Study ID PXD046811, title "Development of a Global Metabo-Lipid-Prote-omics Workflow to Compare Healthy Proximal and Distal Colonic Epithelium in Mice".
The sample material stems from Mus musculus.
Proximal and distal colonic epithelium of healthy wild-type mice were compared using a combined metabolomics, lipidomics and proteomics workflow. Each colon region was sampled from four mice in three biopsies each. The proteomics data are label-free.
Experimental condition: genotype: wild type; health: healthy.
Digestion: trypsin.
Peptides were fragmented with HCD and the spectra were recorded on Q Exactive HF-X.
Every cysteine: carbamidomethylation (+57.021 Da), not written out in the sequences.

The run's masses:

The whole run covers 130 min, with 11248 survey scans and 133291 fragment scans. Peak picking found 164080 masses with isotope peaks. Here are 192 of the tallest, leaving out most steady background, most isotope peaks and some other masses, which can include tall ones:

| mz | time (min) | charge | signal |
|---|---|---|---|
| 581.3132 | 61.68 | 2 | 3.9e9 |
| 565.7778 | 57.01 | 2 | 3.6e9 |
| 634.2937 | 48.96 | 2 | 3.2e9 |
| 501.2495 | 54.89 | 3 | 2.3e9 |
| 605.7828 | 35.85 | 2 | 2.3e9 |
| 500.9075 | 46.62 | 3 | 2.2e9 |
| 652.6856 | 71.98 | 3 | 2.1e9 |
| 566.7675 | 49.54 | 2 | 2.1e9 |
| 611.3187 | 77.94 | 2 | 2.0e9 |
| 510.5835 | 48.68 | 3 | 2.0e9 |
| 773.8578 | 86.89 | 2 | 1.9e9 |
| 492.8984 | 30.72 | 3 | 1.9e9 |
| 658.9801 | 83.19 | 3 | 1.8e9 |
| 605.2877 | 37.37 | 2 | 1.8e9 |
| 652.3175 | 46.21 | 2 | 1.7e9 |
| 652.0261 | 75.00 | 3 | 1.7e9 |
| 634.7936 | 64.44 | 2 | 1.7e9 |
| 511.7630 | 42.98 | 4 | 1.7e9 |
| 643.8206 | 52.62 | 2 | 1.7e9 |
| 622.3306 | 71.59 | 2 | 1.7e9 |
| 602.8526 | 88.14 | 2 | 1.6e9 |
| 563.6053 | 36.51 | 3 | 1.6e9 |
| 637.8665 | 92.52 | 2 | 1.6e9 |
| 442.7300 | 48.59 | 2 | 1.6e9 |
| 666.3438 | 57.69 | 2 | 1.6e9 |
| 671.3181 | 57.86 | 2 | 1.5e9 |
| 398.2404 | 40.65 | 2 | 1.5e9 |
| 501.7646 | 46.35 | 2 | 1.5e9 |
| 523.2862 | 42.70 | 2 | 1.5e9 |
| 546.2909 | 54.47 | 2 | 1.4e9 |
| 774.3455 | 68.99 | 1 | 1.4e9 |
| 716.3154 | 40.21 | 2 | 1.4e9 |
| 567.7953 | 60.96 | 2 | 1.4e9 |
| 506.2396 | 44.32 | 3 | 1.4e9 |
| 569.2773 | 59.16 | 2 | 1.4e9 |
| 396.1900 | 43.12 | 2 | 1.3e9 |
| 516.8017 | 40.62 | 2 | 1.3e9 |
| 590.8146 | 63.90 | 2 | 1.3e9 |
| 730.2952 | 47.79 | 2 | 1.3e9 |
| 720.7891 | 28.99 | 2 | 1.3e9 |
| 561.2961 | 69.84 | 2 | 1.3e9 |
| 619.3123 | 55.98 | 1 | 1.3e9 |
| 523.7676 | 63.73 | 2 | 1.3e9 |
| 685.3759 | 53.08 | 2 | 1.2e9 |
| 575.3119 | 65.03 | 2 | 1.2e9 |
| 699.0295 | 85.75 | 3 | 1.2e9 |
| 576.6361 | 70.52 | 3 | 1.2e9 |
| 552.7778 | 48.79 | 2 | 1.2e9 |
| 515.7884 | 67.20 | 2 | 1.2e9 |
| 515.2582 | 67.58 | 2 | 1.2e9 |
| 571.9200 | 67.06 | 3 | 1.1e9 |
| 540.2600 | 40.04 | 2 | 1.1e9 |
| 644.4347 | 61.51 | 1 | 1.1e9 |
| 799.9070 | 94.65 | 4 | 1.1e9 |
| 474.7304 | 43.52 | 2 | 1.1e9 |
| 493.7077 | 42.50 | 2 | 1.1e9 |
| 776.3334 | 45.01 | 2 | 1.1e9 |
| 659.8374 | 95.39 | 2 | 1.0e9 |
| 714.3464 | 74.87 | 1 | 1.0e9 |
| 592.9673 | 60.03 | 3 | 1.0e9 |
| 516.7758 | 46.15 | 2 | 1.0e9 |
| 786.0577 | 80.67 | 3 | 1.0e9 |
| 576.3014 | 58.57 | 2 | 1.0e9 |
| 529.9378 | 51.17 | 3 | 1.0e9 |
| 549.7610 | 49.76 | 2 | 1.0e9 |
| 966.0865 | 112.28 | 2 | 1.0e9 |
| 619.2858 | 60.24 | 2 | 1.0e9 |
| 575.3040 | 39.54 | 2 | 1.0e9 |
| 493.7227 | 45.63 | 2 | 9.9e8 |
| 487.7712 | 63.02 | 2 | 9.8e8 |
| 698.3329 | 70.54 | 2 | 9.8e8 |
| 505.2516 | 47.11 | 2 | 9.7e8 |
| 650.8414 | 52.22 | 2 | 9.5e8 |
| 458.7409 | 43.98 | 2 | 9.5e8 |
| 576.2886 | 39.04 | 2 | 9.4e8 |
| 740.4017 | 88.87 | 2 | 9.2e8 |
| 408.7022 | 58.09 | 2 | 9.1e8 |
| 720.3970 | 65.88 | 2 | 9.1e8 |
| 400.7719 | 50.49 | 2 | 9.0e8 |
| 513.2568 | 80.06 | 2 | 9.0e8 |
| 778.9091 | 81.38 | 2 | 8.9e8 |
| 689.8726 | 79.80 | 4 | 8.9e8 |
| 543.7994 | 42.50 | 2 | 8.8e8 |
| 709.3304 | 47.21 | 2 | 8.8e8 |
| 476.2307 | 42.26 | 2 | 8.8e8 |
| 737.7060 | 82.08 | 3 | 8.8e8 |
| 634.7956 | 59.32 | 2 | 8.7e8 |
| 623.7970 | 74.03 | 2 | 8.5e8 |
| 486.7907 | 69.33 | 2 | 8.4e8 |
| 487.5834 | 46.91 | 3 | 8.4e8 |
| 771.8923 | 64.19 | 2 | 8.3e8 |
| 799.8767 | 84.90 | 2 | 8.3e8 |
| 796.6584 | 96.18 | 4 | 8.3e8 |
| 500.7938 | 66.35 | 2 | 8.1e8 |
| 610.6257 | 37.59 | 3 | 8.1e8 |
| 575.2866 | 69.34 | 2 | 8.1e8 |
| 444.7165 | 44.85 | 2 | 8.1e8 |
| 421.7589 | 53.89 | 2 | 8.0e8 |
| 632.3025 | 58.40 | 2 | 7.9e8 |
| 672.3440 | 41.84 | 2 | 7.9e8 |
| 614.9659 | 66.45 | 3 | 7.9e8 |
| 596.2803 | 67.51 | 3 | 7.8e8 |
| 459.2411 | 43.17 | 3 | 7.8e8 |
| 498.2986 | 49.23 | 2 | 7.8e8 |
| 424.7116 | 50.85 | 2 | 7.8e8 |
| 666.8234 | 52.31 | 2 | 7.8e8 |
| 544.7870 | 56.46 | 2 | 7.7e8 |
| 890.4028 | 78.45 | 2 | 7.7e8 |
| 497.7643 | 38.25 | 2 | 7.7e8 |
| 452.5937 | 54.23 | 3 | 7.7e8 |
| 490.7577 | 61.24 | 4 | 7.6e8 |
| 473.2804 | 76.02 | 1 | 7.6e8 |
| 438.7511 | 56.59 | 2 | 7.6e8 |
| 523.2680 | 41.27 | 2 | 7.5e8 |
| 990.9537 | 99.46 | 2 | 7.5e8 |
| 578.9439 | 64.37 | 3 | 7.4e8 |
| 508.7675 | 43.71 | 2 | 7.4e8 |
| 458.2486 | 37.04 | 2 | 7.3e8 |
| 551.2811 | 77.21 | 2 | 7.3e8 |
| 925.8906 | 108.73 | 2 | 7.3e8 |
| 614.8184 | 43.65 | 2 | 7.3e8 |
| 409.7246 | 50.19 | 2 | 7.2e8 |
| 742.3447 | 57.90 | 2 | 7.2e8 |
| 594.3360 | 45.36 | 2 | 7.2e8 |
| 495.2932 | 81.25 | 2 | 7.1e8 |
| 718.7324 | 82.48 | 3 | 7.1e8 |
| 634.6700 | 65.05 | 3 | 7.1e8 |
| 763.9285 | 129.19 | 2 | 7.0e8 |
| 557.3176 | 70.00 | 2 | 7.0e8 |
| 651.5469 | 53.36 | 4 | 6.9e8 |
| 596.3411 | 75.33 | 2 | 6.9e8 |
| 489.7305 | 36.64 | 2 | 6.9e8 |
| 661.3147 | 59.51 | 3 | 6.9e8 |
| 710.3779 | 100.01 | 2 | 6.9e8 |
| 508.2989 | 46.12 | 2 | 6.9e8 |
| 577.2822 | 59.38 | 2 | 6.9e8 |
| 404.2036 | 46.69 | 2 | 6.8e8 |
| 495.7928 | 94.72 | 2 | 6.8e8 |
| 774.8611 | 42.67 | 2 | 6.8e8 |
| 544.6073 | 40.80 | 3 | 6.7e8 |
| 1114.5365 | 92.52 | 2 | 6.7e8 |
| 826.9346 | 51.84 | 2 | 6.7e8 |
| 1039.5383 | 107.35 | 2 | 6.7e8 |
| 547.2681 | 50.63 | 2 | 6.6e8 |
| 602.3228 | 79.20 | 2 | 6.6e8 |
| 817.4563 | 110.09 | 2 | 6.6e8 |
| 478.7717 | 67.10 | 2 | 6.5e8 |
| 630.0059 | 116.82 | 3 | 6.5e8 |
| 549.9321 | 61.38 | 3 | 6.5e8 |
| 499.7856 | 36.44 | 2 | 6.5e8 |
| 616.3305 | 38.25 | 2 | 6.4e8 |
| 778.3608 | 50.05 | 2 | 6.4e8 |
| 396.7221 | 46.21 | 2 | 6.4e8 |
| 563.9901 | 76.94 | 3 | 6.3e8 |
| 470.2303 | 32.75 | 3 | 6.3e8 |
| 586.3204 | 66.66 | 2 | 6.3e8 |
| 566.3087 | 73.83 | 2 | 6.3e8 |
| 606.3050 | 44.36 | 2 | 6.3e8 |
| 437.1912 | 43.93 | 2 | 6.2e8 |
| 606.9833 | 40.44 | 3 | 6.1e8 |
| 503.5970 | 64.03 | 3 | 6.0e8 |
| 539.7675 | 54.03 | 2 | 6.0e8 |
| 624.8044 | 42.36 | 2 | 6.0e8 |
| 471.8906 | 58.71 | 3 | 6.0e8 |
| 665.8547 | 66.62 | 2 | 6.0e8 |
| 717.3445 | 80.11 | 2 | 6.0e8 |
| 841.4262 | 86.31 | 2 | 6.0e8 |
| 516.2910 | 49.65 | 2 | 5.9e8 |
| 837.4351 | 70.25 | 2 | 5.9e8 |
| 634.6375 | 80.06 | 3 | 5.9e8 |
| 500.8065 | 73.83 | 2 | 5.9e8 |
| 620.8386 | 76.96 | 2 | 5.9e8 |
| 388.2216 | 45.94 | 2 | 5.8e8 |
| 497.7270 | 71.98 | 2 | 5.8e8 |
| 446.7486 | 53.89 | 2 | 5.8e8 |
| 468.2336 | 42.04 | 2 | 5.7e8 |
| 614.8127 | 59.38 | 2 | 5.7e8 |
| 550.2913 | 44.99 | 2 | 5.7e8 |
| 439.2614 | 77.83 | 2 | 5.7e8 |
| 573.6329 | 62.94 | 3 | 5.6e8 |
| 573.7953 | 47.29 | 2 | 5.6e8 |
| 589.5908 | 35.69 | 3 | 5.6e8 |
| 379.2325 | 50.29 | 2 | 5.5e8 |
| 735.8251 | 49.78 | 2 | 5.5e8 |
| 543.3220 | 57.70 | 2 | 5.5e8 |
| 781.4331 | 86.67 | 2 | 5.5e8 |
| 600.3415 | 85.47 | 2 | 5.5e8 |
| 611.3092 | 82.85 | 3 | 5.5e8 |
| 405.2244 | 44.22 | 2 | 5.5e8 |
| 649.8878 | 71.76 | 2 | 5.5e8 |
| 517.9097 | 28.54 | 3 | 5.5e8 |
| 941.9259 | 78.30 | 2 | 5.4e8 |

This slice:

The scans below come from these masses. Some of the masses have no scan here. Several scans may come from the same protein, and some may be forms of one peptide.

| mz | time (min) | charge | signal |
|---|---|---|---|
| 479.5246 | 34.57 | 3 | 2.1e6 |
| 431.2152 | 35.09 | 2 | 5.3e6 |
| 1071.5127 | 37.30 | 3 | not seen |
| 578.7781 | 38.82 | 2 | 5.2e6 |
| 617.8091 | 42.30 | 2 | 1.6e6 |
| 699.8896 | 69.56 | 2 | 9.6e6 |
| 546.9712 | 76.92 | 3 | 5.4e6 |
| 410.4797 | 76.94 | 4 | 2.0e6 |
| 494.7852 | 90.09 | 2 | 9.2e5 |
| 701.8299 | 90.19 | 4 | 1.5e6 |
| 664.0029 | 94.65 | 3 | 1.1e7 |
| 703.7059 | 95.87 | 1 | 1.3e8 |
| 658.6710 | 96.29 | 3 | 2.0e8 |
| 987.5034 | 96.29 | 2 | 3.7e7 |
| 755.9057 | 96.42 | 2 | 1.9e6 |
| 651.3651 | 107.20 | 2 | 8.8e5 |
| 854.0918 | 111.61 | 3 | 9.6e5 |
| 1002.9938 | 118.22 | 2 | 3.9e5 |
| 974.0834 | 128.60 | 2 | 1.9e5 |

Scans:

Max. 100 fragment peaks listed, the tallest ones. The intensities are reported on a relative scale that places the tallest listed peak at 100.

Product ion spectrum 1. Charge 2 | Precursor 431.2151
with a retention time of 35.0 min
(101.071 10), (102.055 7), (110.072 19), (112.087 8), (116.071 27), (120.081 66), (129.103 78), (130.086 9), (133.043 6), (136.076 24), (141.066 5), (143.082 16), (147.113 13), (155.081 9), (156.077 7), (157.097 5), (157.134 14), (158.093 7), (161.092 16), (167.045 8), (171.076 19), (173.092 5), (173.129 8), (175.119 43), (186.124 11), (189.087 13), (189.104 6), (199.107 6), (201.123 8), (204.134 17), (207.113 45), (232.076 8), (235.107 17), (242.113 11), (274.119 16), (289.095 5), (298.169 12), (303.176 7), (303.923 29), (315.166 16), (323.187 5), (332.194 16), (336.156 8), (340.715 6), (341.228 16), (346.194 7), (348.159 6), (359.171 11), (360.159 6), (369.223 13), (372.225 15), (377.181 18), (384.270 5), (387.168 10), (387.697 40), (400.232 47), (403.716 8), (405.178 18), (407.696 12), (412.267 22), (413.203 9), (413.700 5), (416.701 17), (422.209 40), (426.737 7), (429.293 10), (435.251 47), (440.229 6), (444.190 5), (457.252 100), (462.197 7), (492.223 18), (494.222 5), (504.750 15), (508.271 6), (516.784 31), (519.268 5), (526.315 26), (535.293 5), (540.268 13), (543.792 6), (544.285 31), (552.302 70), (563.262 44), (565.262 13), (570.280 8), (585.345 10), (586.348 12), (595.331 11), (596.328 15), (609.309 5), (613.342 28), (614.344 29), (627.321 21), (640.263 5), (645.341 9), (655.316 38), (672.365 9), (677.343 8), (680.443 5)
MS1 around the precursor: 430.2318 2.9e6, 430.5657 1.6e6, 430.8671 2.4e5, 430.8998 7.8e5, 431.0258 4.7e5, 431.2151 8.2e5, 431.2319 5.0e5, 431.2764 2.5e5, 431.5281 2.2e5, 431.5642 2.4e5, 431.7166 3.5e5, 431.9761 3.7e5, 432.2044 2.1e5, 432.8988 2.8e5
Peak labels:
175.119	y1
303.176	y3
400.232	y4
457.252	y5
544.285	y6
627.321	y7
387.697	y8 2+
235.107	b2
405.178	b4
462.197	b5
158.093	y1-NH3
440.229	y5-NH3
609.309	y7-H2O
387.168	b4-H2O
444.190	b5-H2O
207.113	a2
377.181	a4
422.209	prec-H2O 2+
242.113	internal SGP
112.087	imm R-NH3
120.081	imm F
Top candidate: SFT[Dehydrated]SGPGAR
Match probability: 0.85
Could also be: SFTS[Dehydrated]GPGAR, probability 0.05

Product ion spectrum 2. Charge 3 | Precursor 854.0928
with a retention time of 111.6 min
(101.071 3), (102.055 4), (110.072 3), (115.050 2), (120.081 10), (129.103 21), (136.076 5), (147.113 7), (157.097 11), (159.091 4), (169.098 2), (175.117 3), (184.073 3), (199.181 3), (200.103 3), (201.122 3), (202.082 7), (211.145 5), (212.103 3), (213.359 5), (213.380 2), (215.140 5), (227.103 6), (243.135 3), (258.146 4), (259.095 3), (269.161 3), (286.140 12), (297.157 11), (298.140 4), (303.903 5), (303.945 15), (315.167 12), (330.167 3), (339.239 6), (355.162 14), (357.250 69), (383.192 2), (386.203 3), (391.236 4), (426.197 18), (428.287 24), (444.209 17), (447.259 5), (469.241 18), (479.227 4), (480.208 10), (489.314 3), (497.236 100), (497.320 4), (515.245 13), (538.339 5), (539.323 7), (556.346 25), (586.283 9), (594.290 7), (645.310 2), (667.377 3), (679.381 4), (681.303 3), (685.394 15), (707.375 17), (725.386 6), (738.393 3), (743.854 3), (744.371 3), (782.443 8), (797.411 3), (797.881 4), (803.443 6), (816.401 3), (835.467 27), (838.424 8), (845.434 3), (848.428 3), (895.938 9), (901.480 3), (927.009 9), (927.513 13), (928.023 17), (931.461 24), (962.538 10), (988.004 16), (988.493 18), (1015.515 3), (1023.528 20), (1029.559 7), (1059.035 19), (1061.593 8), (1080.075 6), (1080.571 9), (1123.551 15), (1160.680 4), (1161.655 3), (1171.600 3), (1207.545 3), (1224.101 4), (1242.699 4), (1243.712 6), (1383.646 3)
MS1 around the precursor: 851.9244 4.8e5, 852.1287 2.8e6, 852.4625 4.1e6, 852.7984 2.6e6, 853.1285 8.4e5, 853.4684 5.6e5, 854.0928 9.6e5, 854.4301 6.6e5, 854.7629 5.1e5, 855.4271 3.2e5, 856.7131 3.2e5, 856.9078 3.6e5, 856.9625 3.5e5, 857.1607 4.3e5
Peak labels:
147.113	y1
447.259	y4
738.393	y13 2+
838.424	y15 2+
895.938	y16 2+
931.461	y17 2+
988.004	y18 2+
1023.528	y19 2+
1059.035	y20 2+
1123.551	y21 2+
115.050	b1
202.082	b2
315.167	b3
444.209	b4
515.245	b5
586.283	b6
129.103	y1-H2O
1171.600	y22-NH3 2+
184.073	b2-H2O
297.157	b3-H2O
426.197	b4-H2O
497.236	b5-H2O
848.428	prec-NH3 3+
330.167	internal SLE
101.071	imm Q
102.055	imm E
Top candidate: [Carbamyl]-ASLEAAIADAEQRGEMAIKDAQTK
Match probability: 0.85

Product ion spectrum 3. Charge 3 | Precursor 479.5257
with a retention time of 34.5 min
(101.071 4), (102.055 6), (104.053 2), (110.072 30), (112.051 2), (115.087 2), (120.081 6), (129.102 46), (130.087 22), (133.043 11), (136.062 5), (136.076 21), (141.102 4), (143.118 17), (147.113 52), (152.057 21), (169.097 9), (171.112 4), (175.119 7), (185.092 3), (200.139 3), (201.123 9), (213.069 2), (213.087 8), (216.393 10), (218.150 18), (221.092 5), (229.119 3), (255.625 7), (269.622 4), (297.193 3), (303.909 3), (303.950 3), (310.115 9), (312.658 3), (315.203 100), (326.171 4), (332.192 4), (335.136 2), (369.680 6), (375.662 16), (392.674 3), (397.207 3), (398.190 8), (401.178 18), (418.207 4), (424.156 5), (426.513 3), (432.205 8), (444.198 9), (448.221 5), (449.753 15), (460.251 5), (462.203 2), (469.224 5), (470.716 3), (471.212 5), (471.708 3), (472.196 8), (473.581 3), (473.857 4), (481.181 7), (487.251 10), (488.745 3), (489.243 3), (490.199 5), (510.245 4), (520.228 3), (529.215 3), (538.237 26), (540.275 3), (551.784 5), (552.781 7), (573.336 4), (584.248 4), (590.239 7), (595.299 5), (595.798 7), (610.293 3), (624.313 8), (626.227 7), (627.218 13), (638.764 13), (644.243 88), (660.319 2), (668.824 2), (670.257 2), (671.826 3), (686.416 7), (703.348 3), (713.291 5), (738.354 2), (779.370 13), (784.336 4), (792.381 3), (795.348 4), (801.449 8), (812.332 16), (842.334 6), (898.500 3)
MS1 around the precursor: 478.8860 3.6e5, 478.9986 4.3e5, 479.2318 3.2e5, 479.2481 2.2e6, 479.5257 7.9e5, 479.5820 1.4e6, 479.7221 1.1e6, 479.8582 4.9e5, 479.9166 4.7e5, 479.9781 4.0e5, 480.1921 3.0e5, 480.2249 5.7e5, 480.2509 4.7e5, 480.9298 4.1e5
Peak labels:
175.119	y1
469.224	y3
584.248	y4
713.291	y5
842.334	y6
490.199	y7 2+
590.239	y9 2+
638.764	y10 2+
133.043	a1
102.055	imm E
104.053	imm M
110.072	imm H
136.076	imm Y
Top candidate: CPAEHEEDMYR
Match probability: 0.90

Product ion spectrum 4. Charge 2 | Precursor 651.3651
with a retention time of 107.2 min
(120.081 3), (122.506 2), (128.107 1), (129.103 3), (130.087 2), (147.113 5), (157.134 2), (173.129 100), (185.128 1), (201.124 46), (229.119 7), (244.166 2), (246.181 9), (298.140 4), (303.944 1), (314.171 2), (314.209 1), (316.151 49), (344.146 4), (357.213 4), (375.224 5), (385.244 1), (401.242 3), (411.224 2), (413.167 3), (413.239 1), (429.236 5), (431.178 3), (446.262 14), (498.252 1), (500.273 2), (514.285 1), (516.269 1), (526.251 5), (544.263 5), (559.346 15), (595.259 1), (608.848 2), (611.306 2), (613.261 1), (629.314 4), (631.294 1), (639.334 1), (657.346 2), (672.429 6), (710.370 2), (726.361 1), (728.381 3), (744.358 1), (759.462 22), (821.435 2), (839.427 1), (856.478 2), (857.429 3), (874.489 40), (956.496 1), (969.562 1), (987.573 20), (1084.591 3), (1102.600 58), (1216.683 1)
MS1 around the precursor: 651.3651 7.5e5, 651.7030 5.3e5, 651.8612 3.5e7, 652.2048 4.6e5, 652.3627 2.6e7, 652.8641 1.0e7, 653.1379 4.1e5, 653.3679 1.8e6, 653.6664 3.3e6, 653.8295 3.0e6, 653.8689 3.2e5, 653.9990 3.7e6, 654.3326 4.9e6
Peak labels:
147.113	y1
246.181	y2
375.224	y3
446.262	y4
559.346	y5
672.429	y6
759.462	y7
874.489	y8
987.573	y9
201.124	b2
856.478	b8
129.103	y1-H2O
130.087	y1-NH3
357.213	y3-H2O
429.236	y4-NH3
969.562	y9-H2O
1084.591	y10-NH3
298.140	b3-NH3
411.224	b4-NH3
526.251	b5-NH3
726.361	b7-NH3
173.129	a2
157.134	internal IA-CO
185.128	internal IA
229.119	internal LD
314.171	internal IAE
314.209	internal SII
316.151	internal LDS
385.244	internal SIIA
413.239	internal IAEV
Top candidate: SLNLDSIIAEVK
Match probability: 0.90

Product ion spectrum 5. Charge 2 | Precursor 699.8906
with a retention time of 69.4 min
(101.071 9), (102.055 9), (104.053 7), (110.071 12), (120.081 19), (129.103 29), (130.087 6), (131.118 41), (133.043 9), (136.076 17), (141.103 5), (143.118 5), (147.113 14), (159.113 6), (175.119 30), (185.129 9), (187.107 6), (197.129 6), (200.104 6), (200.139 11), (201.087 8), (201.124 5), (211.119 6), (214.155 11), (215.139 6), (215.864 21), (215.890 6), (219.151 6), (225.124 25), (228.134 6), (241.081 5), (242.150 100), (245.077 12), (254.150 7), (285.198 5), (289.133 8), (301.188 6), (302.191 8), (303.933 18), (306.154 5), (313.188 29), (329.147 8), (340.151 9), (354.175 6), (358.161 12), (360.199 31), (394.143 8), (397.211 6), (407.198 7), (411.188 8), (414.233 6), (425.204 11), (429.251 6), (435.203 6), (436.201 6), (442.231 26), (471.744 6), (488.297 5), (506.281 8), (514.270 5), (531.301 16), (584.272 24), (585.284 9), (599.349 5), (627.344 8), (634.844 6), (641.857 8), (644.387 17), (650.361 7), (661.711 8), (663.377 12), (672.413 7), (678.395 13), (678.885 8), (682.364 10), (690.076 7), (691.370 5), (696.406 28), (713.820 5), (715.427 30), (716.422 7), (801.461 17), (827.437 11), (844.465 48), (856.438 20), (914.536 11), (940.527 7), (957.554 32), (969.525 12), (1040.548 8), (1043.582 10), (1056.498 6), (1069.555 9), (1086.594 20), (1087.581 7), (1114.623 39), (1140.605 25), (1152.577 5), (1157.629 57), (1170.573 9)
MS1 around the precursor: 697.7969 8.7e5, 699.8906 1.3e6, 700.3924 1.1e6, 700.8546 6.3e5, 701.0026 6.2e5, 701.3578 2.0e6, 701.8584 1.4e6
Peak labels:
175.119	y1
360.199	y3
531.301	y4
644.387	y5
715.427	y6
844.465	y7
957.554	y8
1086.594	y9
1157.629	y10
242.150	b2
313.188	b3
442.231	b4
514.270	y4-NH3
827.437	y7-NH3
940.527	y8-NH3
1140.605	y10-NH3
225.124	b2-NH3
425.204	b4-NH3
214.155	a2
414.233	a4
691.370	prec-NH3 2+
185.129	internal AL
200.104	internal QA
201.087	internal AE
329.147	internal QAE
101.071	imm Q
102.055	imm E
Top candidate: LQAEIEALK[Carbamyl]GQR
Match probability: 0.90

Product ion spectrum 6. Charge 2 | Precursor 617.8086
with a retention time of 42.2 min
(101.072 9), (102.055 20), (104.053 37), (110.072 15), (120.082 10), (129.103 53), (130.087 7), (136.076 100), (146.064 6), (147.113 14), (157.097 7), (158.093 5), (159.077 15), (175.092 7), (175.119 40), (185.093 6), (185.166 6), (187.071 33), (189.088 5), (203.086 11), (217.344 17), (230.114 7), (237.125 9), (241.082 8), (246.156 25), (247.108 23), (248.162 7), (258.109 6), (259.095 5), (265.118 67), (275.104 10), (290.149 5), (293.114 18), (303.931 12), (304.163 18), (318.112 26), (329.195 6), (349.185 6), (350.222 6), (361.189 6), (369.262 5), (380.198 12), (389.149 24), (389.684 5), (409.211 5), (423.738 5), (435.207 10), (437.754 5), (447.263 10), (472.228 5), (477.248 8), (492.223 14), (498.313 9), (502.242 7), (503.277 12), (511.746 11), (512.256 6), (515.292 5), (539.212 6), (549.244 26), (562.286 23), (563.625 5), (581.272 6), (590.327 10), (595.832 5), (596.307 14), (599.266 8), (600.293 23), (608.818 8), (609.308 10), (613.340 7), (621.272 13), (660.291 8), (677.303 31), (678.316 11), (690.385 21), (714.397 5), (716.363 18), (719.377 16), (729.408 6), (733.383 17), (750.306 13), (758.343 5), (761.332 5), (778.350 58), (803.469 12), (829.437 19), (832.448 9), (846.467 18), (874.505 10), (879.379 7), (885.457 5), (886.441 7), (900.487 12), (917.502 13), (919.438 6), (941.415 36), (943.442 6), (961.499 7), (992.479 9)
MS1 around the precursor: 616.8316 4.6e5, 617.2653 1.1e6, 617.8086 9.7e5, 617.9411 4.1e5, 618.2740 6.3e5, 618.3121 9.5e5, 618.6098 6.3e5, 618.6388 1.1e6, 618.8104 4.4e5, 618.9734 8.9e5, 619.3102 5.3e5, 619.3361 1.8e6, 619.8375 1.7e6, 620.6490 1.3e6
Peak labels:
147.113	y1
248.162	y2
447.263	y4
562.286	y5
733.383	y6
846.467	y7
423.738	y7 2+
917.502	y8
187.071	b2
318.112	b3
389.149	b4
502.242	b5
129.103	y1-H2O
130.087	y1-NH3
716.363	y6-NH3
829.437	y7-NH3
900.487	y8-NH3
159.077	a2
101.072	imm Q
102.055	imm E
104.053	imm M
Top candidate: GEMAIK[Carbamyl]DAQTK
Match probability: 0.90

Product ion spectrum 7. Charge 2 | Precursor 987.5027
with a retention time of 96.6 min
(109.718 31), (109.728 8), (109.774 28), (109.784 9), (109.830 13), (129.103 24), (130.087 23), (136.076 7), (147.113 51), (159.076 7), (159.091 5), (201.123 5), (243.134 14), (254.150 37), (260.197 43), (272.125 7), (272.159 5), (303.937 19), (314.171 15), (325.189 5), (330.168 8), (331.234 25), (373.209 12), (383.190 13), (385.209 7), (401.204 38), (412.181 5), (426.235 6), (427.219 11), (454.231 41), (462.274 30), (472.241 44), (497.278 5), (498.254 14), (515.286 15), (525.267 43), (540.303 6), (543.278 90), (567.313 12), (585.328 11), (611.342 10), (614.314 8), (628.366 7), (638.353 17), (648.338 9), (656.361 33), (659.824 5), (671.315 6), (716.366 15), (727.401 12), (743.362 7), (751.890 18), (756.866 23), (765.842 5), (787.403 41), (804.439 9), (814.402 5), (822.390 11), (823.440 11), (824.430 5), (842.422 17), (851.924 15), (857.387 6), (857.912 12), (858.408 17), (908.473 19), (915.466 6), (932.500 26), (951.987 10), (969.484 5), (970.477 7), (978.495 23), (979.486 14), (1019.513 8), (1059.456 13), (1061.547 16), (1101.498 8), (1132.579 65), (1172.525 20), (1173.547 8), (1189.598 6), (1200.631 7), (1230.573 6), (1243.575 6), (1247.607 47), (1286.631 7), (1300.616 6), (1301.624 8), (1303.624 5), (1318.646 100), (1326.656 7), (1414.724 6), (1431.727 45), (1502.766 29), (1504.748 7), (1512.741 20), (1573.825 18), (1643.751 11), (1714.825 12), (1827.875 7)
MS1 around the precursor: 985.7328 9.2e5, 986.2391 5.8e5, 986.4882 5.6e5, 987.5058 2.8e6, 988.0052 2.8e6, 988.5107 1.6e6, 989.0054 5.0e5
Peak labels:
147.113	y1
260.197	y2
331.234	y3
462.274	y4
648.338	y6
804.439	y7
932.500	y8
1061.547	y9
1132.579	y10
1247.607	y11
1318.646	y12
659.824	y12 2+
1431.727	y13
716.366	y13 2+
1502.766	y14
751.890	y14 2+
787.403	y15 2+
851.924	y16 2+
908.473	y17 2+
951.987	y18 2+
159.076	b2
272.159	b3
401.204	b4
472.241	b5
543.278	b6
656.361	b7
727.401	b8
842.422	b9
1326.656	b13
1512.741	b15
756.866	b15 2+
822.390	b16 2+
1714.825	b17
857.912	b17 2+
1827.875	b18
129.103	y1-H2O
130.087	y1-NH3
915.466	y8-NH3
1230.573	y11-NH3
1301.624	y12-NH3
254.150	b3-H2O
383.190	b4-H2O
454.231	b5-H2O
525.267	b6-H2O
638.353	b7-H2O
373.209	a4
515.286	a6
628.366	a7
978.495	prec-H2O 2+
201.123	internal SL
243.134	internal LE
272.125	internal EAA
314.171	internal LEA
330.168	internal SLE
385.209	internal LEAA
858.408	b17 2+ isotope
Top candidate: ASLEAAIADAEQRGEMAIK
Match probability: 0.99

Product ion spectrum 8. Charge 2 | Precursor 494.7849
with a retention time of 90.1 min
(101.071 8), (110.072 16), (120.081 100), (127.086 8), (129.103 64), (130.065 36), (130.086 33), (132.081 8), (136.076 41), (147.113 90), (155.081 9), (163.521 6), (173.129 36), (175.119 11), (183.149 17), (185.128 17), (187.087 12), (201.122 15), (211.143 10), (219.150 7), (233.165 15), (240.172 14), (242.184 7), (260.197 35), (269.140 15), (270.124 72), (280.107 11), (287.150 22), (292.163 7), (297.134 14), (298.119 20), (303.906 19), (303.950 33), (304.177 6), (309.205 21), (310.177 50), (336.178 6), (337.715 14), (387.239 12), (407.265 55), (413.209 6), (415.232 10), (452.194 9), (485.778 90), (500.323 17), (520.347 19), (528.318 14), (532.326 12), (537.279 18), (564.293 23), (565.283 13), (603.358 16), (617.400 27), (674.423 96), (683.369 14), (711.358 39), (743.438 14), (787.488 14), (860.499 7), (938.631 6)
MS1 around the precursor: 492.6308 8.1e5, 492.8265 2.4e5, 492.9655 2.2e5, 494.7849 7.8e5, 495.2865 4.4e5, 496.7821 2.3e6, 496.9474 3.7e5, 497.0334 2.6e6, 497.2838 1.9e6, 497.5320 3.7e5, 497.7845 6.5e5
Peak labels:
147.113	y1
260.197	y2
407.265	y3
520.347	y4
617.400	y5
309.205	y5 2+
674.423	y6
337.715	y6 2+
860.499	y7
129.103	y1-H2O
130.086	y1-NH3
297.134	b2-H2O
298.119	b2-NH3
452.194	b4-NH3
564.293	b5-H2O
565.283	b5-NH3
711.358	b6-H2O
101.071	a1
287.150	a2
485.778	prec-H2O 2+
127.086	internal GP-CO
155.081	internal GP
183.149	internal PI-CO
211.143	internal PI
415.232	internal GPIF
120.081	imm F
Top candidate: QWGPIFLK
Match probability: 0.99

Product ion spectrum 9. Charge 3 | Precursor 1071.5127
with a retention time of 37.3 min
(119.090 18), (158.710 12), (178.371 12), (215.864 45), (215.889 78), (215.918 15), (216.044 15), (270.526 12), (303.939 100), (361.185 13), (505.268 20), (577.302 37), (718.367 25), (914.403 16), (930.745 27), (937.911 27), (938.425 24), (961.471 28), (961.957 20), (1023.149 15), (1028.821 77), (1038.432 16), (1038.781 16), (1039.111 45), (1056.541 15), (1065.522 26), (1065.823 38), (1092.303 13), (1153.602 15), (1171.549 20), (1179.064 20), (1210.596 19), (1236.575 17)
Peak labels: no assignments
Top candidate: no peptide assigned

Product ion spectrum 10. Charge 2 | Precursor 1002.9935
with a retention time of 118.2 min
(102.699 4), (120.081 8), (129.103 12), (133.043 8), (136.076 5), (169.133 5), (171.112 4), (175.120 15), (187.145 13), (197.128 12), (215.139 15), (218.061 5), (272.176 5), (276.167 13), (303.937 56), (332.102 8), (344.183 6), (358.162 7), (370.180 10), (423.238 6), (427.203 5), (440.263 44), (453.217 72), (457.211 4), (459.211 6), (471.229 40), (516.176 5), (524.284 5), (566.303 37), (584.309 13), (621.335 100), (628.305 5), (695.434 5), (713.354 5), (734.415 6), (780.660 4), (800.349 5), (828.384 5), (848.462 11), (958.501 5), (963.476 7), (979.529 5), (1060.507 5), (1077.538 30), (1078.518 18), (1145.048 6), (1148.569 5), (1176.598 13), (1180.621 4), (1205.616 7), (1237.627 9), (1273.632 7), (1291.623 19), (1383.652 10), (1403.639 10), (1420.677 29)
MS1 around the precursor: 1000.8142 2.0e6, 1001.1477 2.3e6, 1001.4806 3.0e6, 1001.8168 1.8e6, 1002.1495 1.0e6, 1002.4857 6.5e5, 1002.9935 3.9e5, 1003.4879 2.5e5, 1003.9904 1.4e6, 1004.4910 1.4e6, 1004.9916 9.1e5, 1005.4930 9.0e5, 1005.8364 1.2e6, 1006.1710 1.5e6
Peak labels: no assignments
Top candidate: no reliable match

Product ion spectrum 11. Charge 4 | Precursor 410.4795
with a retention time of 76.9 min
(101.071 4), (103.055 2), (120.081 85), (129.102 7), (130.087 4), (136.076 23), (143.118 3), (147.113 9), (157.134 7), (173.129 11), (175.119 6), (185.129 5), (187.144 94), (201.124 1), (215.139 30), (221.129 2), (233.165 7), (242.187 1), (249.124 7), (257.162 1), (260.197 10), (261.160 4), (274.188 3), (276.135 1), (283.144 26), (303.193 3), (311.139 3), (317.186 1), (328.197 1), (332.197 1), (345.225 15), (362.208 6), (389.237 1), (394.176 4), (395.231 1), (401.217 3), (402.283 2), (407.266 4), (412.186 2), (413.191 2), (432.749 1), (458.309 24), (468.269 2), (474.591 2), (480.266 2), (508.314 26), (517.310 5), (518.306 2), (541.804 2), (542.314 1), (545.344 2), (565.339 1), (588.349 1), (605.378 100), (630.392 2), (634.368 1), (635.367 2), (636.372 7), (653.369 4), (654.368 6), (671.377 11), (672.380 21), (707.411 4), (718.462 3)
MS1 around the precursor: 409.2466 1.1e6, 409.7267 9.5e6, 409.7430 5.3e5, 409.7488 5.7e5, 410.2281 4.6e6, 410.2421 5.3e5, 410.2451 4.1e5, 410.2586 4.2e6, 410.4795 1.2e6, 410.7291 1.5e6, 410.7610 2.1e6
Peak labels:
175.119	y1
274.188	y2
402.283	y3
517.310	y4
630.392	y5
389.237	y6 2+
432.749	y7 2+
468.269	y8 2+
541.804	y9 2+
480.266	y12 3+
201.124	b2
257.162	y2-NH3
412.186	b4-NH3
173.129	a2
120.081	imm F
Top candidate: SLNNKFASFIDKVR
Match probability: 0.99
Likely co-fragmented peptide: TLFLAVR [z=2] - b2 215.139, y3 345.225, b3 362.208, y4 458.309, y5 605.378, y6 718.462

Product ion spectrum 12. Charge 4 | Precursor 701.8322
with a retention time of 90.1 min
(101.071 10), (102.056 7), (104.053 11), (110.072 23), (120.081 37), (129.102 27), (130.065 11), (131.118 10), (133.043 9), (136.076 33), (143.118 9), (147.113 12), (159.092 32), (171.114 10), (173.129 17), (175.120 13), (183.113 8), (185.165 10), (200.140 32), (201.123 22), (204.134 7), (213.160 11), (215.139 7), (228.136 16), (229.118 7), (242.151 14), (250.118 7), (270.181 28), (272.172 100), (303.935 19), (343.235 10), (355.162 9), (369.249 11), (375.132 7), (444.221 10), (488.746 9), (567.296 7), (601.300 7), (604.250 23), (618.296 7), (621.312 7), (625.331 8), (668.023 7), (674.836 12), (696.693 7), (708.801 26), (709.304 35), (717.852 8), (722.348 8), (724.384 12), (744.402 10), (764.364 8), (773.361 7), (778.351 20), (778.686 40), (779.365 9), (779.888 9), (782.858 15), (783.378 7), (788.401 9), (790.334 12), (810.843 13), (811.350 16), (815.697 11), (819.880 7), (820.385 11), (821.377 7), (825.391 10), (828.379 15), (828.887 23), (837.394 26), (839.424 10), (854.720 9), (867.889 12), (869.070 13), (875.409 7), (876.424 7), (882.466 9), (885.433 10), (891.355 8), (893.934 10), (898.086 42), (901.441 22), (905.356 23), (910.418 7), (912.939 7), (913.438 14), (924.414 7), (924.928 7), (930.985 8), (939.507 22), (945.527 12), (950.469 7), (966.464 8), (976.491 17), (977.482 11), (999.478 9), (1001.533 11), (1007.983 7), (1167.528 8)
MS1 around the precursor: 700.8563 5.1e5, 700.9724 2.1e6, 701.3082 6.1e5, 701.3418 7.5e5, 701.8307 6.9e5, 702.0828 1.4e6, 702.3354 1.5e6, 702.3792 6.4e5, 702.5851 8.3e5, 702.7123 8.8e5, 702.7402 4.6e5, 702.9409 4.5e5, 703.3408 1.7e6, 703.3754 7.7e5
Peak labels:
175.120	y1
272.172	y2
444.221	y4
604.250	y5
790.334	y6
905.356	y7
621.312	b5
722.348	b13 2+
837.394	b15 2+
893.934	b16 2+
950.469	b17 2+
1007.983	b18 2+
885.433	b8-H2O
764.364	b14-NH3 2+
828.379	b15-H2O 2+
828.887	b15-NH3 2+
999.478	b18-NH3 2+
101.071	a1
102.056	imm E
110.072	imm H
120.081	imm F
133.043	imm C(cam)
159.092	imm W
Top candidate: QHLQNPANFHNAATELLDWCGDPR
Match probability: 0.90

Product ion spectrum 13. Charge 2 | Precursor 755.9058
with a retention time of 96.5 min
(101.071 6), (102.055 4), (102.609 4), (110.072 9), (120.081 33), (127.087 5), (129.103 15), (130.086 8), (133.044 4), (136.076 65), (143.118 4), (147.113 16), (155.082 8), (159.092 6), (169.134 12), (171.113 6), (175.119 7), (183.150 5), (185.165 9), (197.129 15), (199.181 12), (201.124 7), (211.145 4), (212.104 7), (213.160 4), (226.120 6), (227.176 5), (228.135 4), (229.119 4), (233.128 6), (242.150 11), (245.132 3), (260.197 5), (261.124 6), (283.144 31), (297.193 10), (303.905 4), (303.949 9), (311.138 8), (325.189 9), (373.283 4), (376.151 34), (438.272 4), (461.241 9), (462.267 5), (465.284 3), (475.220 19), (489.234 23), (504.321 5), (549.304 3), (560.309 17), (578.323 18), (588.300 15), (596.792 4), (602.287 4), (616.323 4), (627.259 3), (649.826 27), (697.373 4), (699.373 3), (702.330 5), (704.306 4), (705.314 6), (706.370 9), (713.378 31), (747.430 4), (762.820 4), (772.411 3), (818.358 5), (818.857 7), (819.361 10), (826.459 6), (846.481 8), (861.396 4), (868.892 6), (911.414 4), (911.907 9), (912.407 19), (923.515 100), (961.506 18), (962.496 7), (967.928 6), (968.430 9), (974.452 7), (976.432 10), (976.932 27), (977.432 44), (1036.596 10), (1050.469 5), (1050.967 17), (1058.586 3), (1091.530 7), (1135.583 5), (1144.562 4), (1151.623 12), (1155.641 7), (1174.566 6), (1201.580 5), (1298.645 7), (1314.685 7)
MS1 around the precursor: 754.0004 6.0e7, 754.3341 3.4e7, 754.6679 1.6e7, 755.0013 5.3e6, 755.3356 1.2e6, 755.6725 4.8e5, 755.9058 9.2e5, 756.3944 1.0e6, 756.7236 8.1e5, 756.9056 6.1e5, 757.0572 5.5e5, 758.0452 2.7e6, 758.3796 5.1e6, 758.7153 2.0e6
Peak labels:
147.113	y1
602.287	y4
861.396	y6
974.452	y7
1144.562	y9
1201.580	y10
1298.645	y11
649.826	y11 2+
706.370	y12 2+
213.160	b2
129.103	y1-H2O
130.086	y1-NH3
697.373	y12-H2O 2+
185.165	a2
101.071	imm Q
102.055	imm E
136.076	imm Y
Top candidate: VLPGGILQMYYEK
Match probability: 0.99

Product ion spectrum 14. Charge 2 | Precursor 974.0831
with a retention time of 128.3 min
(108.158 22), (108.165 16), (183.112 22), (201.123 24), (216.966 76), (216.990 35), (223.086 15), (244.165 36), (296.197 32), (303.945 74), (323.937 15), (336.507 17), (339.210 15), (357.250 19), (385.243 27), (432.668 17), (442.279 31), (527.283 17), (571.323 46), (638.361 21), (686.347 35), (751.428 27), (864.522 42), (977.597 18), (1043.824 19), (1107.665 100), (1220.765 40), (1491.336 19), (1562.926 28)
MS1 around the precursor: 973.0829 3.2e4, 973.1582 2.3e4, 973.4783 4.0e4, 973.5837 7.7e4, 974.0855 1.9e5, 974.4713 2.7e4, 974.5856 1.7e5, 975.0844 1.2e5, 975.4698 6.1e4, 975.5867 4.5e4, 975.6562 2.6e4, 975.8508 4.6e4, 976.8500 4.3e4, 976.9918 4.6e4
Peak labels: no assignments
Top candidate: unidentified

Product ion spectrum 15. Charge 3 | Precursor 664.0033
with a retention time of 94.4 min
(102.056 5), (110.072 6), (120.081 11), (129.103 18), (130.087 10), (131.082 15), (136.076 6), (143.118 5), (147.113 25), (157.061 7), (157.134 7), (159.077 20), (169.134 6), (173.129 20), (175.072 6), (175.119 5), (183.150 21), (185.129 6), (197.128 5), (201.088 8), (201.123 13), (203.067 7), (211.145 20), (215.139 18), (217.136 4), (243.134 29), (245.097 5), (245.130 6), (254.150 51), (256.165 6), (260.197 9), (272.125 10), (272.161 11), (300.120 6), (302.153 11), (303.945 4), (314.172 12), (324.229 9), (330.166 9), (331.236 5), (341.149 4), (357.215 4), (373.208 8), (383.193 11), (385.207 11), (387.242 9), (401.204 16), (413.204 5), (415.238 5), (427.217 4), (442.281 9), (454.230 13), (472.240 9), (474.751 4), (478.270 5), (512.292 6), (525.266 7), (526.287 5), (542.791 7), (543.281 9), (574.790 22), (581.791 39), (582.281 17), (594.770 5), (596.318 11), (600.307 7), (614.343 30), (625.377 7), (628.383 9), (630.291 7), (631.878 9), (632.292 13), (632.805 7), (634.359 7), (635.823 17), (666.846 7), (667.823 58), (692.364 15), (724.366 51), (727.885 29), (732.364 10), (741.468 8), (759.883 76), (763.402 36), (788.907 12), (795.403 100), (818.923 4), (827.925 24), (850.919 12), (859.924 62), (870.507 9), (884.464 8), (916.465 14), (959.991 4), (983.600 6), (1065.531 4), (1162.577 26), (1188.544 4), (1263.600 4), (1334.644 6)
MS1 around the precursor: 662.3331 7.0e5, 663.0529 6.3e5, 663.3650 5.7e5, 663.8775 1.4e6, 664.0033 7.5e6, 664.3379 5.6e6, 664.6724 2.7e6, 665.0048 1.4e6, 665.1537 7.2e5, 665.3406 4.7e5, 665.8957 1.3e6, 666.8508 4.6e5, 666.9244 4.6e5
Against scan 7, the neutral mass is about 16.00 Da heavier. Recurring here: scan 7's b2, b3, b4, b5, b6, y1, y2 and y3. Shifted by that mass, divided by the ion's charge: that scan's y4 to 478.270, y11 to 1263.600, y12 to 1334.644, y12 2+ to 667.823, y13 2+ to 724.366.
Peak labels:
147.113	y1
260.197	y2
331.236	y3
478.270	y4
474.751	y8 2+
574.790	y10 2+
1263.600	y11
1334.644	y12
667.823	y12 2+
724.366	y13 2+
759.883	y14 2+
795.403	y15 2+
859.924	y16 2+
916.465	y17 2+
959.991	y18 2+
159.077	b2
272.161	b3
401.204	b4
472.240	b5
543.281	b6
129.103	y1-H2O
130.087	y1-NH3
542.791	y10-CH4SO 2+
635.823	y12-CH4SO 2+
692.364	y13-CH4SO 2+
727.885	y14-CH4SO 2+
763.402	y15-CH4SO 2+
827.925	y16-CH4SO 2+
850.919	y16-H2O 2+
884.464	y17-CH4SO 2+
254.150	b3-H2O
383.193	b4-H2O
454.230	b5-H2O
525.266	b6-H2O
131.082	a2
373.208	a4
157.134	internal AI-CO
173.129	internal SL-CO
185.129	internal AI
201.088	internal EA
201.123	internal SL
215.139	internal LE-CO
243.134	internal LE
256.165	internal AAI
272.125	internal EAA
314.172	internal LEA
330.166	internal SLE
385.207	internal LEAA
102.056	imm E
Top candidate: ASLEAAIADAEQRGEM[Oxidation]AIK
Match probability: 0.99

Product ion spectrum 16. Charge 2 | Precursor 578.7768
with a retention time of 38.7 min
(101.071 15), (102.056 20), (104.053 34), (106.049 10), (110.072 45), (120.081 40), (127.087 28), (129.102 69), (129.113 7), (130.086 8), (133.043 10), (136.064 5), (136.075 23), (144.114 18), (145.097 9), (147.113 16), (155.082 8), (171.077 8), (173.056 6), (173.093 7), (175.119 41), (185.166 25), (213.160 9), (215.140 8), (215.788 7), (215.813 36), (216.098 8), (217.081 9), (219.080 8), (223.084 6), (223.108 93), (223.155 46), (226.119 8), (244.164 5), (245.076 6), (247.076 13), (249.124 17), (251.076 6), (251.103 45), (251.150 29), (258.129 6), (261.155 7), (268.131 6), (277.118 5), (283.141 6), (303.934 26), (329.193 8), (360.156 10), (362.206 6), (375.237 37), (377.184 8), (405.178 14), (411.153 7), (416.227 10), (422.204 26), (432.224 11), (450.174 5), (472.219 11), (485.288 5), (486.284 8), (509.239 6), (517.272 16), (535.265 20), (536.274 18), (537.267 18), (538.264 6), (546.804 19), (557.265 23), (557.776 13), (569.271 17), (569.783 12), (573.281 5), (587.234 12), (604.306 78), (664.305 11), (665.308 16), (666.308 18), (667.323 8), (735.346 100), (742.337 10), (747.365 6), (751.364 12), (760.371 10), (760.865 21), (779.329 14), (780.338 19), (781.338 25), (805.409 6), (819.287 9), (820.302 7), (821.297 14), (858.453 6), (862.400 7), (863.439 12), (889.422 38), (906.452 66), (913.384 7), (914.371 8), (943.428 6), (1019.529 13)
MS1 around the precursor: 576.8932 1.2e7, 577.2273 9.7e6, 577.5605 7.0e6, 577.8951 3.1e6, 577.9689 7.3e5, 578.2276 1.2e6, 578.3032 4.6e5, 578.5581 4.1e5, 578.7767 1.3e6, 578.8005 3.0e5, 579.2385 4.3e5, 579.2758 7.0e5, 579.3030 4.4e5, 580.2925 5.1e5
Peak labels:
175.119	y1
329.193	y3
416.227	y4
517.272	y5
604.306	y6
735.346	y7
906.452	y8
535.265	y9 2+
251.103	b2
422.204	b3
889.422	y8-NH3
405.178	b3-NH3
223.108	a2
104.053	imm M
129.113	imm R
136.075	imm Y
Top candidate: SYK[Carbamyl]MSTSGPR
Match probability: 0.85
Could also be: [Carbamyl]-SYKMSTSGPR, probability 0.05

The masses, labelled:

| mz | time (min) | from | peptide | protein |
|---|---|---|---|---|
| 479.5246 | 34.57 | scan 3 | CPAEHEEDMYR | Otulin |
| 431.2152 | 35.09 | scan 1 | SFT[Dehydrated]SGPGAR (site uncertain) | Krt8 (or a close relative) |
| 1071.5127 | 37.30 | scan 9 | unknown | - |
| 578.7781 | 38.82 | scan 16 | SYK[Carbamyl]MSTSGPR (site uncertain) | Krt8 (or a close relative) |
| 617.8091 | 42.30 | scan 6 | GEMAIK[Carbamyl]DAQTK | Krt8 (or a close relative) |
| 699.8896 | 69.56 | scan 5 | LQAEIEALK[Carbamyl]GQR | Krt8 (or a close relative) |
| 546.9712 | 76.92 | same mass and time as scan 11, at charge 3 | SLNNKFASFIDKVR | Krt8 (or a close relative) |
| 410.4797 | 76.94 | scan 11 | SLNNKFASFIDKVR | Krt8 (or a close relative) |
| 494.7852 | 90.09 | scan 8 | QWGPIFLK | Ston1 |
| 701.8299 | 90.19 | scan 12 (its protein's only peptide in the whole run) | QHLQNPANFHNAATELLDWCGDPR | Zmiz1 (rests on one peptide) |
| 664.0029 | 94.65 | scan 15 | ASLEAAIADAEQRGEM[Oxidation]AIK | Krt8 (or a close relative) |
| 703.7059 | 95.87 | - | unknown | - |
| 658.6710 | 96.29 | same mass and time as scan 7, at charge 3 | ASLEAAIADAEQRGEMAIK | Krt8 (or a close relative) |
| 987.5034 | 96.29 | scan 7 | ASLEAAIADAEQRGEMAIK | Krt8 (or a close relative) |
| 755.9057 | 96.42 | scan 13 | VLPGGILQMYYEK | Ston1 |
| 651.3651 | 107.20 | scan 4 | SLNLDSIIAEVK | a variant or close relative of Krt8 |
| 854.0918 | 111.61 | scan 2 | [Carbamyl]-ASLEAAIADAEQRGEMAIKDAQTK | Krt8 (or a close relative) |
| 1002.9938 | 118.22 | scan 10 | unknown | - |
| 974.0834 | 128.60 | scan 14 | unknown | - |

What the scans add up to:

- Scans 1, 2, 4, 5, 6, 7, 11, 15 and 16: 8 peptides of Keratin, type II cytoskeletal 8 (Krt8, P11679) or of its close relatives.
- Scans 8 and 13: 2 peptides of Stonin-1 (Ston1, Q8CDJ8). These scans cover residues 287-307 of its 730 residues.